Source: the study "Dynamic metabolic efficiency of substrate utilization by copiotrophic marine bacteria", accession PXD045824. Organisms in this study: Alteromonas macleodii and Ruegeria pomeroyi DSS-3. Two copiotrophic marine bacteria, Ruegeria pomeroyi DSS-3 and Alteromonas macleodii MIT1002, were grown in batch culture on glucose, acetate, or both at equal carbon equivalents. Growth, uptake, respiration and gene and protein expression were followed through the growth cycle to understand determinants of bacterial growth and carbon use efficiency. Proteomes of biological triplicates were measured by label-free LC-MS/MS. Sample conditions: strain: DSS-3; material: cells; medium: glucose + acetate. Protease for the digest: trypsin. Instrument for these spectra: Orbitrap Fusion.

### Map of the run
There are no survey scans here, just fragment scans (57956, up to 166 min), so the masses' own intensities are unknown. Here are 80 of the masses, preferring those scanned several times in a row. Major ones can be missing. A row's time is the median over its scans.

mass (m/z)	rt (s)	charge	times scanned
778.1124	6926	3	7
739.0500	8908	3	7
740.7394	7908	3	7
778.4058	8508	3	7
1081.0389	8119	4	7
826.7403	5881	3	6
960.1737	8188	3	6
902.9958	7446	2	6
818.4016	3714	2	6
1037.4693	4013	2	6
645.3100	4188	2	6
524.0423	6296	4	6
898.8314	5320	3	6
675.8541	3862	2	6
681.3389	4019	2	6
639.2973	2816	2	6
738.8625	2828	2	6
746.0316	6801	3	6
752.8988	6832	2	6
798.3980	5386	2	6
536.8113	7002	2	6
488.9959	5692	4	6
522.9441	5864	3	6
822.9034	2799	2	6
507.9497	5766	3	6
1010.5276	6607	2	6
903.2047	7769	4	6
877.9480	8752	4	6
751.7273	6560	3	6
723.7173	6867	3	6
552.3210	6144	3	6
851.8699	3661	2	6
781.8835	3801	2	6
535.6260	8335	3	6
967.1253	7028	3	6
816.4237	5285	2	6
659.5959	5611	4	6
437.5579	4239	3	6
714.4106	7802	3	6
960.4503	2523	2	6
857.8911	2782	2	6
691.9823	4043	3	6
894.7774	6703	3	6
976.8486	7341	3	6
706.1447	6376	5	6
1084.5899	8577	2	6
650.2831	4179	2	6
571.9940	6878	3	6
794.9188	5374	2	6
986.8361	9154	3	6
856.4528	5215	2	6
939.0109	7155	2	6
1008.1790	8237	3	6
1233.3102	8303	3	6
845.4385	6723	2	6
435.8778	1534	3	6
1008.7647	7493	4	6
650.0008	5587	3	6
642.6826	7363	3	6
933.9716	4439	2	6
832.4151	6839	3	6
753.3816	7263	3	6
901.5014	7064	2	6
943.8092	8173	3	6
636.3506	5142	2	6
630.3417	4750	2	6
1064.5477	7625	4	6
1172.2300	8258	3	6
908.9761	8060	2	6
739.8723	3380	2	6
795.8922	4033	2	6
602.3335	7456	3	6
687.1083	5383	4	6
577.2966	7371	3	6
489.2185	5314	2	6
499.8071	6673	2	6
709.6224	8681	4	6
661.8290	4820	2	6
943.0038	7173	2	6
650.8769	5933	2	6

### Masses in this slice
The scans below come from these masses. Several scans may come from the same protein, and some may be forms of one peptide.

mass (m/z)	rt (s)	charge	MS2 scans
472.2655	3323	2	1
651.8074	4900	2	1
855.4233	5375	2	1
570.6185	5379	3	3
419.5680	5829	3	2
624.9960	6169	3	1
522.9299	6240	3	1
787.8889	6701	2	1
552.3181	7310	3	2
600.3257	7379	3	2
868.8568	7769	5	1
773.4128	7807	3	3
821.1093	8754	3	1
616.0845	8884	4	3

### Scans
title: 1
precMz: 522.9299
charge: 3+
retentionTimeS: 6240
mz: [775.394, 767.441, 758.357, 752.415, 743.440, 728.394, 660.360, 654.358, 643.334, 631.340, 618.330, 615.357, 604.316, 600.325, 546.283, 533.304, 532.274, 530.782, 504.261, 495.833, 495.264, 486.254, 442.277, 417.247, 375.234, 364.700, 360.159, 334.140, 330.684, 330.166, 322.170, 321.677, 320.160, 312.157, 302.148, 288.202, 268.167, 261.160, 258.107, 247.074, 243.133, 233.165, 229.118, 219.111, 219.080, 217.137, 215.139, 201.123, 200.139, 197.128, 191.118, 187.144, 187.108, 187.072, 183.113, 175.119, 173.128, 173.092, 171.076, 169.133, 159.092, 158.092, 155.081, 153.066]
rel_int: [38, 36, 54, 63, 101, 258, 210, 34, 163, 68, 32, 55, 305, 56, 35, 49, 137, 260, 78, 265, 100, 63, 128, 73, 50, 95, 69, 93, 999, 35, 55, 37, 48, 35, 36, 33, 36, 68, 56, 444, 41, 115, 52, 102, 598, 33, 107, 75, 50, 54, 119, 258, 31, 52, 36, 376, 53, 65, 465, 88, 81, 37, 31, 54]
Best match: DMLFATLDPTMRR
How sure: confident
Explained peaks:
175.119	y1
660.360	y5
330.684	y5++
775.394	y6
495.264	y8++
530.782	y9++
604.316	y10++
247.074	b2
360.159	b3
158.092	y1-NH3
546.283	y4-NH3
643.334	y5-NH3
321.677	y5-H2O++
322.170	y5-NH3++
758.357	y6-NH3
486.254	y8-H2O++
219.080	a2
155.081	internal AT-H2O
173.092	internal AT
187.144	internal TL-CO
191.118	internal FA-CO
197.128	internal TL-H2O
201.123	internal LD-CO
215.139	internal TL
219.111	internal FA
229.118	internal LD
233.165	internal LF-CO
261.160	internal LF
302.148	internal FAT-H2O
312.157	internal TLD-H2O
320.160	internal FAT
330.166	internal TLD

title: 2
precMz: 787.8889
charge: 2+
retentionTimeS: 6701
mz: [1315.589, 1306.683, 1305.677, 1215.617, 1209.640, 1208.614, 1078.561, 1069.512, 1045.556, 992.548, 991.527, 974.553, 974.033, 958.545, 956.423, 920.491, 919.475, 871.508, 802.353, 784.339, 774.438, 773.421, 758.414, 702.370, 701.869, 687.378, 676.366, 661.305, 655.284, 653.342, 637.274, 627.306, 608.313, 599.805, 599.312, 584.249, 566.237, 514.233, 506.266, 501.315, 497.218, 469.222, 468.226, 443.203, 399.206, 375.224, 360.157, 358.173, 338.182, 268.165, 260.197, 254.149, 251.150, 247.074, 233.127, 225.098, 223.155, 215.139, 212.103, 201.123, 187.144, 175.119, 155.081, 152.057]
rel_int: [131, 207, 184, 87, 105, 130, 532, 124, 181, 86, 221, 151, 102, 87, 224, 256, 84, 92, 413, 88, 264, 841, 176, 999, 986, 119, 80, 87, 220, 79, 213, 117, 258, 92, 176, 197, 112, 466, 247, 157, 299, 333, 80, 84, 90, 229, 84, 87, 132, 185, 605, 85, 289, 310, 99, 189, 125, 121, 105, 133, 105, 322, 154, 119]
Best match: MDLHSAFPGIMDLK
How sure: confident
Explained peaks:
260.197	y2
375.224	y3
506.266	y4
676.366	y6
773.421	y7
920.491	y8
991.527	y9
1078.561	y10
1215.617	y11
608.313	y11++
247.074	b2
360.157	b3
497.218	b4
584.249	b5
655.284	b6
802.353	b7
956.423	b9
1069.512	b10
1315.589	b12
599.312	y11-H2O++
599.805	y11-NH3++
566.237	b5-H2O
637.274	b6-H2O
784.339	b7-H2O
469.222	a4
155.081	internal PG
223.155	internal LH-CO
225.098	internal HS
251.150	internal LH
268.165	internal PGI
338.182	internal LHS
399.206	internal PGIM
443.203	internal HSAF
514.233	internal PGIMD

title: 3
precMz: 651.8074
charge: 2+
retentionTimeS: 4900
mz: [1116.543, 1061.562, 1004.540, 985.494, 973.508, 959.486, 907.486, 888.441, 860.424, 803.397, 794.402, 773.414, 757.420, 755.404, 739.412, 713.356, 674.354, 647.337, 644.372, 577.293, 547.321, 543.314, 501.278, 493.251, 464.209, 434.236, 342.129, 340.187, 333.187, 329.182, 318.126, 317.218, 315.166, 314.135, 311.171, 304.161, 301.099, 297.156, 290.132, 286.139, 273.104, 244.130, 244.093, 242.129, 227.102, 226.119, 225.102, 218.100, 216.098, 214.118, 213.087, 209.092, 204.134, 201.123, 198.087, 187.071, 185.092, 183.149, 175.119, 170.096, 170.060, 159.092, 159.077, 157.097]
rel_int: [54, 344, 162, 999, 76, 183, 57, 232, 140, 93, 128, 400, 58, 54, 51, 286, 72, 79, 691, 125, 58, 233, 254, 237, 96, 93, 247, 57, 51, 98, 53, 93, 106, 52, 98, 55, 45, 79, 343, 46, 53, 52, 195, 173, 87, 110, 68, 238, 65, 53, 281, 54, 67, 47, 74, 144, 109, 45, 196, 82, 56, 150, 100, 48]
Best match: WMPDEPLTASR
How sure: fairly confident
Explained peaks:
175.119	y1
333.187	y3
434.236	y4
547.321	y5
644.372	y6
773.414	y7
888.441	y8
985.494	y9
493.251	y9++
1116.543	y10
318.126	b2
755.404	y7-H2O
290.132	a2
340.187	internal EPL
342.129	internal PDE
159.092	Imm-W
Probably mixed in: GEGVGVEMPELGK (2+, m/z 651.32): b2 187.071, y2 204.134, b3 244.093, y3 317.218, y5 543.314, y6 674.354, y7 803.397, y9 959.486

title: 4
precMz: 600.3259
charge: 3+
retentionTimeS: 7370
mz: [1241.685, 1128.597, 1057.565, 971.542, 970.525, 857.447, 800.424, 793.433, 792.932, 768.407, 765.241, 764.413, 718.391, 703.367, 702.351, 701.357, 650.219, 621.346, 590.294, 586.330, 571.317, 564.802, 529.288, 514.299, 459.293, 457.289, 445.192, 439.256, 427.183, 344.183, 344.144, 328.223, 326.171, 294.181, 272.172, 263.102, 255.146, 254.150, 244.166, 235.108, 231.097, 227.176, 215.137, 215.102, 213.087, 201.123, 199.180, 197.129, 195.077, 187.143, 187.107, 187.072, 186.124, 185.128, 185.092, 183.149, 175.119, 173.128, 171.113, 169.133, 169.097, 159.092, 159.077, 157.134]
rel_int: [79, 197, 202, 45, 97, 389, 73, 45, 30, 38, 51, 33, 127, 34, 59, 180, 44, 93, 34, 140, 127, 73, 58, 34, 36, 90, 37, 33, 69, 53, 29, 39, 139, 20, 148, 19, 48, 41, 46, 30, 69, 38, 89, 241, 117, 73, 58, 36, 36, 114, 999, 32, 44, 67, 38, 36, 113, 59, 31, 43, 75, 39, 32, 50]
Best match: DVETILASLGVDEGRPK
How sure: fairly confident
Explained peaks:
244.166	y2
457.289	y4
586.330	y5
701.357	y6
800.424	y7
857.447	y8
970.525	y9
1057.565	y10
529.288	y10++
1128.597	y11
564.802	y11++
1241.685	y12
621.346	y12++
792.932	y15++
215.102	b2
344.144	b3
445.192	b4
427.183	b4-H2O
187.107	a2
157.134	internal LA-CO
159.077	internal AS
171.113	internal LG
173.128	internal SL-CO
185.128	internal LA
187.072	internal EG
187.143	internal TI-CO
197.129	internal TI-H2O
199.180	internal IL-CO
201.123	internal SL
213.087	internal ET-H2O
215.137	internal TI
227.176	internal IL
231.097	internal ET
326.171	internal ETI-H2O
328.223	internal TIL
344.183	internal ETI
793.433	y15++ isotope

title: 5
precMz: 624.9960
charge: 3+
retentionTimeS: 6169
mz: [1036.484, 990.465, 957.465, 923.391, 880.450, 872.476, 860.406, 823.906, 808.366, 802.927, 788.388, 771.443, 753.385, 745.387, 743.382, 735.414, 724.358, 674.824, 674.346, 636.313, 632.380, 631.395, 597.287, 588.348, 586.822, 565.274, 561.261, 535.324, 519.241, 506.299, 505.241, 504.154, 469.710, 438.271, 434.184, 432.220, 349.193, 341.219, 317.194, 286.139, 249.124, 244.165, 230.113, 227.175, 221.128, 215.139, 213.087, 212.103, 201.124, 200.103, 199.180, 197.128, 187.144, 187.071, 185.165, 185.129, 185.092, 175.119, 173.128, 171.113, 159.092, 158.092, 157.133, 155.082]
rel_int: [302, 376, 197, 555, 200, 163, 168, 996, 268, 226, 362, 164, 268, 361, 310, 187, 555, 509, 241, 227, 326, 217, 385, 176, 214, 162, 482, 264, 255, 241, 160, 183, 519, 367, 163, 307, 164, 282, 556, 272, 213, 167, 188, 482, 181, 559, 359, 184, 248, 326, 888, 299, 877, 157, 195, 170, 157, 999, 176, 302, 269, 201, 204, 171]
Best match: LLAQVAMRPAWAMGMAR
How sure: fairly confident
Explained peaks:
175.119	y1
990.465	y9
674.824	y12++
724.358	y13++
788.388	y14++
823.906	y15++
880.450	y16++
227.175	b2
158.092	y1-NH3
565.274	y10-NH3++
199.180	a2
159.092	Imm-W

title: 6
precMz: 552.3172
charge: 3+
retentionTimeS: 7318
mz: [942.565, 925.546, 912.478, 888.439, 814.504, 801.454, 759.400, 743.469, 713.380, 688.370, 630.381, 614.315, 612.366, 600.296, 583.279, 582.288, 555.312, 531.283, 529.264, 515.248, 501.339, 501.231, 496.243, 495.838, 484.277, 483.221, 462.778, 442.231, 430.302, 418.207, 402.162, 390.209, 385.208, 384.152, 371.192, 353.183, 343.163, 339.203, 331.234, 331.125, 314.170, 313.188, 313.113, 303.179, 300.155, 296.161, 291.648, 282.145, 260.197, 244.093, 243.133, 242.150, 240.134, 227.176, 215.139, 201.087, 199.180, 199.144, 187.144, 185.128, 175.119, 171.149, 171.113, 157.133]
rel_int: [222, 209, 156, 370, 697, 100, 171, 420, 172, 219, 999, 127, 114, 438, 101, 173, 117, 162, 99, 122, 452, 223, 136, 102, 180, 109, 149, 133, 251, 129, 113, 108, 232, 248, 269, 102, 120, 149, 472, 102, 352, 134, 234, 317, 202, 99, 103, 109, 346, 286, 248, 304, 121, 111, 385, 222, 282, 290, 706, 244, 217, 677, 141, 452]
Best match: VVDQSALQAIEAVALK
How sure: confident
Explained peaks:
260.197	y2
331.234	y3
430.302	y4
501.339	y5
630.381	y6
743.469	y7
814.504	y8
942.565	y9
199.144	b2
314.170	b3
442.231	b4
529.264	b5
600.296	b6
713.380	b7
912.478	b9
612.366	y6-H2O
925.546	y9-NH3
462.778	y9-H2O++
296.161	b3-H2O
582.288	b6-H2O
583.279	b6-NH3
171.149	a2
157.133	internal AL-CO
171.113	internal AV
185.128	internal AL
201.087	internal EA
215.139	internal IE-CO
242.150	internal LQ
243.133	internal IE
244.093	internal DQ
282.145	internal EAV-H2O
300.155	internal EAV
313.113	internal DQS-H2O
313.188	internal ALQ
331.125	internal DQS
343.163	internal VDQ
371.192	internal EAVA
385.208	internal AIEA
402.162	internal DQSA

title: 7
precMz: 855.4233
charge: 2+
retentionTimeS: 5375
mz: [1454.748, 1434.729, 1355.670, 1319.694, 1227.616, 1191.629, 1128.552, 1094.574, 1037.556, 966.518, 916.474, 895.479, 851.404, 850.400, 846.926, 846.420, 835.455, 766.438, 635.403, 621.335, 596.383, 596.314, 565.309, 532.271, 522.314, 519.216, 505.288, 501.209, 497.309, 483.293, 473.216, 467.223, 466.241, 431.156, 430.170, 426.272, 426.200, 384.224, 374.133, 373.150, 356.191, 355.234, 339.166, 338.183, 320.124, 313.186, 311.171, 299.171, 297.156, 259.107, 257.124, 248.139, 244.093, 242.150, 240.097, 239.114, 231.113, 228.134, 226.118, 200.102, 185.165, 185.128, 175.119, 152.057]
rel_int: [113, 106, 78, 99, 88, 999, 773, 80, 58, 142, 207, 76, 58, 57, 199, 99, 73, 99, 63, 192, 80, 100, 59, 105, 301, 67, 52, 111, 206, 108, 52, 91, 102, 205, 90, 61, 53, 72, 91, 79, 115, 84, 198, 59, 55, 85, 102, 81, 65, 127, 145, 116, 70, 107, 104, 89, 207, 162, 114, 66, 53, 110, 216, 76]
Best match: QFDGAPGAAEMLPHIR
How sure: confident
Explained peaks:
175.119	y1
522.314	y4
635.403	y5
766.438	y6
895.479	y7
966.518	y8
1037.556	y9
1094.574	y10
1191.629	y11
596.314	y11++
1319.694	y13
1434.729	y14
519.216	b5
505.288	y4-NH3
259.107	b2-NH3
373.150	b3-H2O
374.133	b3-NH3
430.170	b4-H2O
431.156	b4-NH3
501.209	b5-H2O
248.139	a2
846.420	p-H2O++
200.102	internal GAA
226.118	internal GAP
244.093	internal DGA
297.156	internal APGA
320.124	internal FDG
426.200	internal PGAAE
846.926	p-H2O++ isotope
Probably mixed in: QQVQVPDGLVDEVER (2+, m/z 855.93): b2 257.124, b3 356.191, y4 532.271, y8 916.474, y10 1128.552, y11 1227.616, y12 1355.670, y13 1454.748

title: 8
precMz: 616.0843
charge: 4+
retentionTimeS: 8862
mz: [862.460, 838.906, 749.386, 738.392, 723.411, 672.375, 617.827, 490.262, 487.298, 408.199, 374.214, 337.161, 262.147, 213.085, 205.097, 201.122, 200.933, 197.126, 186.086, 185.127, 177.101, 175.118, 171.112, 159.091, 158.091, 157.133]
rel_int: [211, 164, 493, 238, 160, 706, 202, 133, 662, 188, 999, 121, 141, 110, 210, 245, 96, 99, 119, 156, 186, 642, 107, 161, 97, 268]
Best match: GAAHAIDILQKDIESNLGQLGAAR
How sure: fairly confident
Explained peaks:
175.118	y1
374.214	y4
487.298	y5
672.375	y7
337.161	b4
408.199	b5
749.386	b8
738.392	b14++
158.091	y1-NH3
157.133	internal AI-CO
171.112	internal LG
185.127	internal AI
186.086	internal GQ

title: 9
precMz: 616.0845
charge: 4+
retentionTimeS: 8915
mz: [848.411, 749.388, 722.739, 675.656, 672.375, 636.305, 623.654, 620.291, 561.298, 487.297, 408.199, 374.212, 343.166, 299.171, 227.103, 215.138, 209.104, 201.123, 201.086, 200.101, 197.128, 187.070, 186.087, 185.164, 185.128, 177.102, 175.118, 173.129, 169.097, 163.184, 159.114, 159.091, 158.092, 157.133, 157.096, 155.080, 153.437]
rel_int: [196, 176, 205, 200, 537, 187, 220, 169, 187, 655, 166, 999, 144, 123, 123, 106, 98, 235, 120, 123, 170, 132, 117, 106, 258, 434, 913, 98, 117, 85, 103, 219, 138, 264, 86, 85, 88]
The same precursor as scan 8. Shared peaks include that scan's b5, b8, y1, y4, y5 and y7.
Best match: GAAHAIDILQKDIESNLGQLGAAR
How sure: fairly confident
Explained peaks:
175.118	y1
374.212	y4
487.297	y5
672.375	y7
200.101	b3
408.199	b5
636.305	b7
749.388	b8
158.092	y1-NH3
157.133	internal AI-CO
185.128	internal AI
186.087	internal GQ
209.104	internal AH
299.171	internal LGQ

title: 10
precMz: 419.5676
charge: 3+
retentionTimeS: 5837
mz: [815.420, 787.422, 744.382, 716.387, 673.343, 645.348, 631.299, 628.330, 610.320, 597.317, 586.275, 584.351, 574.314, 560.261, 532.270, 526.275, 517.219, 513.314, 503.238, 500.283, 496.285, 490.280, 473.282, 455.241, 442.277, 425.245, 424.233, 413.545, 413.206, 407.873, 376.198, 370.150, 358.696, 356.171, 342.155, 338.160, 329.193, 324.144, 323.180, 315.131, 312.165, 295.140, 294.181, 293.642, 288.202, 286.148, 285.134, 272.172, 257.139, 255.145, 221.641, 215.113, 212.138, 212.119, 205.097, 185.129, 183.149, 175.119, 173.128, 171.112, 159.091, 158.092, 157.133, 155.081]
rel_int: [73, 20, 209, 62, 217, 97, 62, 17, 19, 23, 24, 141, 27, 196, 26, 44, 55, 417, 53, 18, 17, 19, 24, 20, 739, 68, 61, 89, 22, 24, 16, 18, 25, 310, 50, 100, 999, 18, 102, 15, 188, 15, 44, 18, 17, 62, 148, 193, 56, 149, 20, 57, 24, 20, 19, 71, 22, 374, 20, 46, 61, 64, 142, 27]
Best match: AFHFGLAALGPR
How sure: confident
Explained peaks:
175.119	y1
272.172	y2
329.193	y3
442.277	y4
221.641	y4++
513.314	y5
584.351	y6
356.171	b3
503.238	b4
560.261	b5
673.343	b6
744.382	b7
815.420	b8
158.092	y1-NH3
255.145	y2-NH3
312.165	y3-NH3
496.285	y5-NH3
338.160	b3-H2O
532.270	a5
645.348	a6
716.387	a7
787.422	a8
155.081	internal GP
157.133	internal LA-CO
171.112	internal GL
185.129	internal LA
205.097	internal FG
257.139	internal FH-CO
285.134	internal FH
342.155	internal HFG
455.241	internal HFGL

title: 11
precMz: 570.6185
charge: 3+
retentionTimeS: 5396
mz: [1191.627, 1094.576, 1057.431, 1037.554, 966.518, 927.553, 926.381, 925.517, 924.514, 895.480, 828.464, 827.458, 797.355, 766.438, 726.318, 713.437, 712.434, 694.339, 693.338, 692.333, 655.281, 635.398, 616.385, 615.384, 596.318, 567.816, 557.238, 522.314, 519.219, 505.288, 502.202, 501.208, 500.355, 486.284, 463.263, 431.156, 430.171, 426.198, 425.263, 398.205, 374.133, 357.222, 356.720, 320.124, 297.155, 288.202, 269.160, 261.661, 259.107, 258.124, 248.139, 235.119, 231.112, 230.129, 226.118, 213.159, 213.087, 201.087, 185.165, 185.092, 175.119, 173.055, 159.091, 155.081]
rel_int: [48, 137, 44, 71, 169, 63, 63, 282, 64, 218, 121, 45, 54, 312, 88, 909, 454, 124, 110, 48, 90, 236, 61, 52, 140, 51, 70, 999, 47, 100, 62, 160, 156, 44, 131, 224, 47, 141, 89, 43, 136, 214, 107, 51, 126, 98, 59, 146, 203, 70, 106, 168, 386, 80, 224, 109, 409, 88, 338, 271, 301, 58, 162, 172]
Same neutral mass as scan 7, at another charge and at about the same time. The peaks in common include that scan's y5, y6, y7, y8, y9, y10, y11 and y11++.
Best match: QFDGAPGAAEMLPHIR
How sure: confident
Explained peaks:
175.119	y1
288.202	y2
425.263	y3
522.314	y4
261.661	y4++
635.398	y5
766.438	y6
895.480	y7
966.518	y8
1037.554	y9
1094.576	y10
1191.627	y11
596.318	y11++
519.219	b5
505.288	y4-NH3
258.124	b2-H2O
259.107	b2-NH3
374.133	b3-NH3
430.171	b4-H2O
431.156	b4-NH3
501.208	b5-H2O
655.281	b7-H2O
726.318	b8-H2O
797.355	b9-H2O
1057.431	b11-H2O
248.139	a2
155.081	internal PG
173.055	internal DG
201.087	internal AE
226.118	internal GAP
235.119	internal PH
297.155	internal APGA
320.124	internal FDG
426.198	internal PGAAE
557.238	internal PGAAEM

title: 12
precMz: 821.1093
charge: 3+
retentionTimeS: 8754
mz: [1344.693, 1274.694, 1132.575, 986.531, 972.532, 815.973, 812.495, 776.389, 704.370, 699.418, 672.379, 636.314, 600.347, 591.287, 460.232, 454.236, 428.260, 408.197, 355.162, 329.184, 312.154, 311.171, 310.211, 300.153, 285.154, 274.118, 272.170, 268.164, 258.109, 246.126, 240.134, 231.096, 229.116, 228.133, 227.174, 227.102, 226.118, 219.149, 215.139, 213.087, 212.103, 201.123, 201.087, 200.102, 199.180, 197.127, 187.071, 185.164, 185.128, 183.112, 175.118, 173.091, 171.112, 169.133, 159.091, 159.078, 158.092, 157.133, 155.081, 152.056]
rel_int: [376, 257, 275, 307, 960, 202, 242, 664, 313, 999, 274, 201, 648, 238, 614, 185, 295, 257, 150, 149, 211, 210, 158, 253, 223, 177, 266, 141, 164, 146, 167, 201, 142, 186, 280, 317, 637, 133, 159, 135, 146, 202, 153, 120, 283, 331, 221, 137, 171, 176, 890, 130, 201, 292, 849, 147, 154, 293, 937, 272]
Same neutral mass as scan 8, in a different charge state, but 2 min earlier. Recurring here: scan 8's b5, y1 and y7.
Best match: GAAHAIDILQKDIESNLGQLGAAR
How sure: fairly confident
Explained peaks:
175.118	y1
672.379	y7
986.531	y10
200.102	b3
408.197	b5
636.314	b7
158.092	y1-NH3
972.532	b10-H2O

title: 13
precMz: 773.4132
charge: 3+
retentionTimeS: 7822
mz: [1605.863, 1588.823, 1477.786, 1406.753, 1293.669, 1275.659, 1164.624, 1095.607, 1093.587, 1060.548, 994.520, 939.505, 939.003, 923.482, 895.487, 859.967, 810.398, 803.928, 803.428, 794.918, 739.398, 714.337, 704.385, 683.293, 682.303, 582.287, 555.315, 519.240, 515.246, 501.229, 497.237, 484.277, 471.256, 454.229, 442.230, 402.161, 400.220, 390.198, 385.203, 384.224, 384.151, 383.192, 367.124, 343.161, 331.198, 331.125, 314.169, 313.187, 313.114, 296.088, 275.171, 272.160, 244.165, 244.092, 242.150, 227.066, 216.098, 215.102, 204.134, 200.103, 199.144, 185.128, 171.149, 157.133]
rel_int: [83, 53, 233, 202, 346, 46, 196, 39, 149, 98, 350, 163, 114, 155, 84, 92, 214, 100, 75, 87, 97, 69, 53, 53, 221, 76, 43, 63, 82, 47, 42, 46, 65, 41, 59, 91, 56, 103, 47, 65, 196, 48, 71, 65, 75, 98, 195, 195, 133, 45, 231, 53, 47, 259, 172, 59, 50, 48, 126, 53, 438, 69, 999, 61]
Compared with scan 6, this peptide measures about 663.29 Da heavier. Recurring here: that scan's b2, b3 and b4. Shifted by that mass: scan 6's y2 to 923.482 (y8 here), y3 to 994.520 (y9 here), y4 to 1093.587 (y10 here), y5 to 1164.624 (y11 here), y6 to 1293.669 (y12 here).
Best match: VVDQSALQAIEAVALKYEDAGK
How sure: confident
Explained peaks:
204.134	y2
275.171	y3
390.198	y4
519.240	y5
682.303	y6
810.398	y7
923.482	y8
994.520	y9
1093.587	y10
1164.624	y11
1293.669	y12
1406.753	y13
1477.786	y14
739.398	y14++
803.428	y15++
859.967	y16++
895.487	y17++
939.003	y18++
1060.548	y20++
199.144	b2
314.169	b3
442.230	b4
501.229	y5-H2O
1275.659	y12-H2O
1588.823	y15-NH3
794.918	y15-NH3++
582.287	b6-H2O
171.149	a2
157.133	internal AL-CO
185.128	internal AL
200.103	internal QA
215.102	internal VD
216.098	internal QS
242.150	internal LQ
244.092	internal DQ
272.160	internal SAL
313.114	internal DQS-H2O
313.187	internal ALQ
331.125	internal DQS
343.161	internal VDQ
384.224	internal ALQA
400.220	internal QSAL
402.161	internal DQSA
803.928	y15++ isotope
939.505	y18++ isotope

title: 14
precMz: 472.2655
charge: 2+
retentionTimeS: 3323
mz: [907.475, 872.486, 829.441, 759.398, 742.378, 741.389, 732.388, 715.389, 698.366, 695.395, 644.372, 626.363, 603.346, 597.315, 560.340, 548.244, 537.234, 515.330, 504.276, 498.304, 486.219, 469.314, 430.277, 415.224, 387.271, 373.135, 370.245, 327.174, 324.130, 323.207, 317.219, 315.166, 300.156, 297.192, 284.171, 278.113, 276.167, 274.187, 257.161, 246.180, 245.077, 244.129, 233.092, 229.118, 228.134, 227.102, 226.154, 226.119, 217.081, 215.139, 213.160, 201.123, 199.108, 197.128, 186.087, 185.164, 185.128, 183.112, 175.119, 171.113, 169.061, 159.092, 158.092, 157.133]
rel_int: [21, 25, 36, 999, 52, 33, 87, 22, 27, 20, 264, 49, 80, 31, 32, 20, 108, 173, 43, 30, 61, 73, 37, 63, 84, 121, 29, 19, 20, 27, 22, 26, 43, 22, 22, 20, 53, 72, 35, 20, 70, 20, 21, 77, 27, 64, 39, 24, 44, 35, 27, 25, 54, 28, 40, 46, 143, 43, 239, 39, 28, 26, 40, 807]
Best match: AIDEQLVR
How sure: confident
Explained peaks:
175.119	y1
274.187	y2
387.271	y3
515.330	y4
644.372	y5
759.398	y6
872.486	y7
185.128	b2
300.156	b3
158.092	y1-NH3
257.161	y2-NH3
370.245	y3-NH3
498.304	y4-NH3
626.363	y5-H2O
741.389	y6-H2O
742.378	y6-NH3
157.133	a2
185.164	internal LV-CO
201.123	internal ID-CO
213.160	internal LV
217.081	internal DE-CO
229.118	internal ID
245.077	internal DE
373.135	internal DEQ
486.219	internal IDEQ

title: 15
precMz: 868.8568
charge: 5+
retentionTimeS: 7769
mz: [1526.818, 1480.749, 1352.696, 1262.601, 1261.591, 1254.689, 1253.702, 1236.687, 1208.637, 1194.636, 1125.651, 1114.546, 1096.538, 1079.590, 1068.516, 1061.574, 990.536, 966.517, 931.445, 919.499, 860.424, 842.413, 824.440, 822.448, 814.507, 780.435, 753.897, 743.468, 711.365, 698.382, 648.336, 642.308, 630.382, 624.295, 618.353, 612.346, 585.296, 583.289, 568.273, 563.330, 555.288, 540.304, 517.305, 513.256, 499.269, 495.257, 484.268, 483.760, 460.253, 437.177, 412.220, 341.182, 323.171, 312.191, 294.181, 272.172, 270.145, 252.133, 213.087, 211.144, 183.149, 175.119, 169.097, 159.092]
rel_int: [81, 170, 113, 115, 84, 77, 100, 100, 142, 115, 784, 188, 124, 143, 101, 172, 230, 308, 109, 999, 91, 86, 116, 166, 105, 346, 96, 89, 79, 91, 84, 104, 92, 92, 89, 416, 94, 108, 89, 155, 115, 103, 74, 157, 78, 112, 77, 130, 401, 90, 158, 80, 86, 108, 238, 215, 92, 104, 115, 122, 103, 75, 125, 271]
Best match: unassigned
A peptide near this m/z would explain some peaks: ARAEALPAWLDSAQPDVALLQEIK (3+, m/z 869.14): b6 612.346, y5 630.382, y6 743.468, b8 780.435, y7 814.507, b9 966.517, y10 1125.651, y11 1253.702, b13 1352.696, b14 1480.749

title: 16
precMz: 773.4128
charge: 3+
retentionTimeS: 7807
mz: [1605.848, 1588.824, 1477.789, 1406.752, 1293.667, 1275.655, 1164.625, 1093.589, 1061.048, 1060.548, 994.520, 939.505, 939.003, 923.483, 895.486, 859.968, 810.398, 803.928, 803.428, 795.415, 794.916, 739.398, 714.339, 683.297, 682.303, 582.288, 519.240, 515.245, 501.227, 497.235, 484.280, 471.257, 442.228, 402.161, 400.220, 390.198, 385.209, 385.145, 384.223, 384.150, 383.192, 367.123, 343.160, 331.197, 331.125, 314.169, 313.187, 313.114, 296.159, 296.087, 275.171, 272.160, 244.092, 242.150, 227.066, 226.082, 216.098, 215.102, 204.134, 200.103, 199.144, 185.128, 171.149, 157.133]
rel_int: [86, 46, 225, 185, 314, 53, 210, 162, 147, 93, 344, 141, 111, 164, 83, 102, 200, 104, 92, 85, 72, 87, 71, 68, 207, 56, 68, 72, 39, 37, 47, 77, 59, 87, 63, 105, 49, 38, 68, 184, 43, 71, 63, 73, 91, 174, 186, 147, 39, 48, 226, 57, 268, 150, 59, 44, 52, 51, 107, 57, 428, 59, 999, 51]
Same precursor as scan 13 and at about the same time. Shared peaks include scan 13's y13, y14, y14++, y15++, y16++, y17++, y18++ and y20++.
Best match: VVDQSALQAIEAVALKYEDAGK
How sure: confident
Explained peaks:
204.134	y2
275.171	y3
390.198	y4
519.240	y5
682.303	y6
810.398	y7
923.483	y8
994.520	y9
1093.589	y10
1164.625	y11
1293.667	y12
1406.752	y13
1477.789	y14
739.398	y14++
1605.848	y15
803.428	y15++
859.968	y16++
895.486	y17++
939.003	y18++
1060.548	y20++
199.144	b2
314.169	b3
442.228	b4
501.227	y5-H2O
1275.655	y12-H2O
1588.824	y15-NH3
794.916	y15-NH3++
296.159	b3-H2O
582.288	b6-H2O
171.149	a2
157.133	internal AL-CO
185.128	internal AL
200.103	internal QA
215.102	internal VD
216.098	internal QS
242.150	internal LQ
244.092	internal DQ
272.160	internal SAL
313.114	internal DQS-H2O
313.187	internal ALQ
331.125	internal DQS
343.160	internal VDQ
384.223	internal ALQA
385.209	internal AIEA
400.220	internal QSAL
402.161	internal DQSA
795.415	y15-NH3++ isotope
803.928	y15++ isotope
939.505	y18++ isotope
1061.048	y20++ isotope

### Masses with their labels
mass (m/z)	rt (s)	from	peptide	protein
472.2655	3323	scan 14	AIDEQLVR	hflX
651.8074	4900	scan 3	WMPDEPLTASR	Sulfate transporter family protein (Q5LNZ4)
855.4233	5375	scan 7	QFDGAPGAAEMLPHIR	FMN-dependent alpha-hydroxy acid dehydrogenase family protein (Q5LU86)
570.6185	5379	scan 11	QFDGAPGAAEMLPHIR	FMN-dependent alpha-hydroxy acid dehydrogenase family protein (Q5LU86)
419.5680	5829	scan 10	AFHFGLAALGPR	FMN-dependent alpha-hydroxy acid dehydrogenase family protein (Q5LU86)
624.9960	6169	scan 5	LLAQVAMRPAWAMGMAR	FMN-dependent alpha-hydroxy acid dehydrogenase family protein (Q5LU86)
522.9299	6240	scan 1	DMLFATLDPTMRR	hflX
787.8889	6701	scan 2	MDLHSAFPGIMDLK	FMN-dependent alpha-hydroxy acid dehydrogenase family protein (Q5LU86)
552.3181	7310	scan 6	VVDQSALQAIEAVALK	Sulfate transporter family protein (Q5LNZ4)
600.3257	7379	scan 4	DVETILASLGVDEGRPK	hflX
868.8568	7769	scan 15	unknown	-
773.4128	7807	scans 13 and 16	VVDQSALQAIEAVALKYEDAGK	Sulfate transporter family protein (Q5LNZ4)
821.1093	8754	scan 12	GAAHAIDILQKDIESNLGQLGAAR	FMN-dependent alpha-hydroxy acid dehydrogenase family protein (Q5LU86)
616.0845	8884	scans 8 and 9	GAAHAIDILQKDIESNLGQLGAAR	FMN-dependent alpha-hydroxy acid dehydrogenase family protein (Q5LU86)

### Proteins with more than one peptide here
- Scans 1, 4 and 14: 3 peptides of GTPase HflX (hflX, Q5LRP5). These scans cover residues 172-179, 232-244 and 303-319 of its 424 residues.
- Scans 2, 5, 7, 8, 9, 10, 11 and 12: 5 peptides of FMN-dependent alpha-hydroxy acid dehydrogenase family protein (SPO1172, Q5LU86). These scans cover residues 1-14, 186-202, 282-297 and 332-367 of its 381 residues.
- Scans 3, 6, 13 and 16: 3 peptides of Sulfate transporter family protein (SPO3058, Q5LNZ4). These scans cover residues 20-30 and 476-497 of its 544 residues.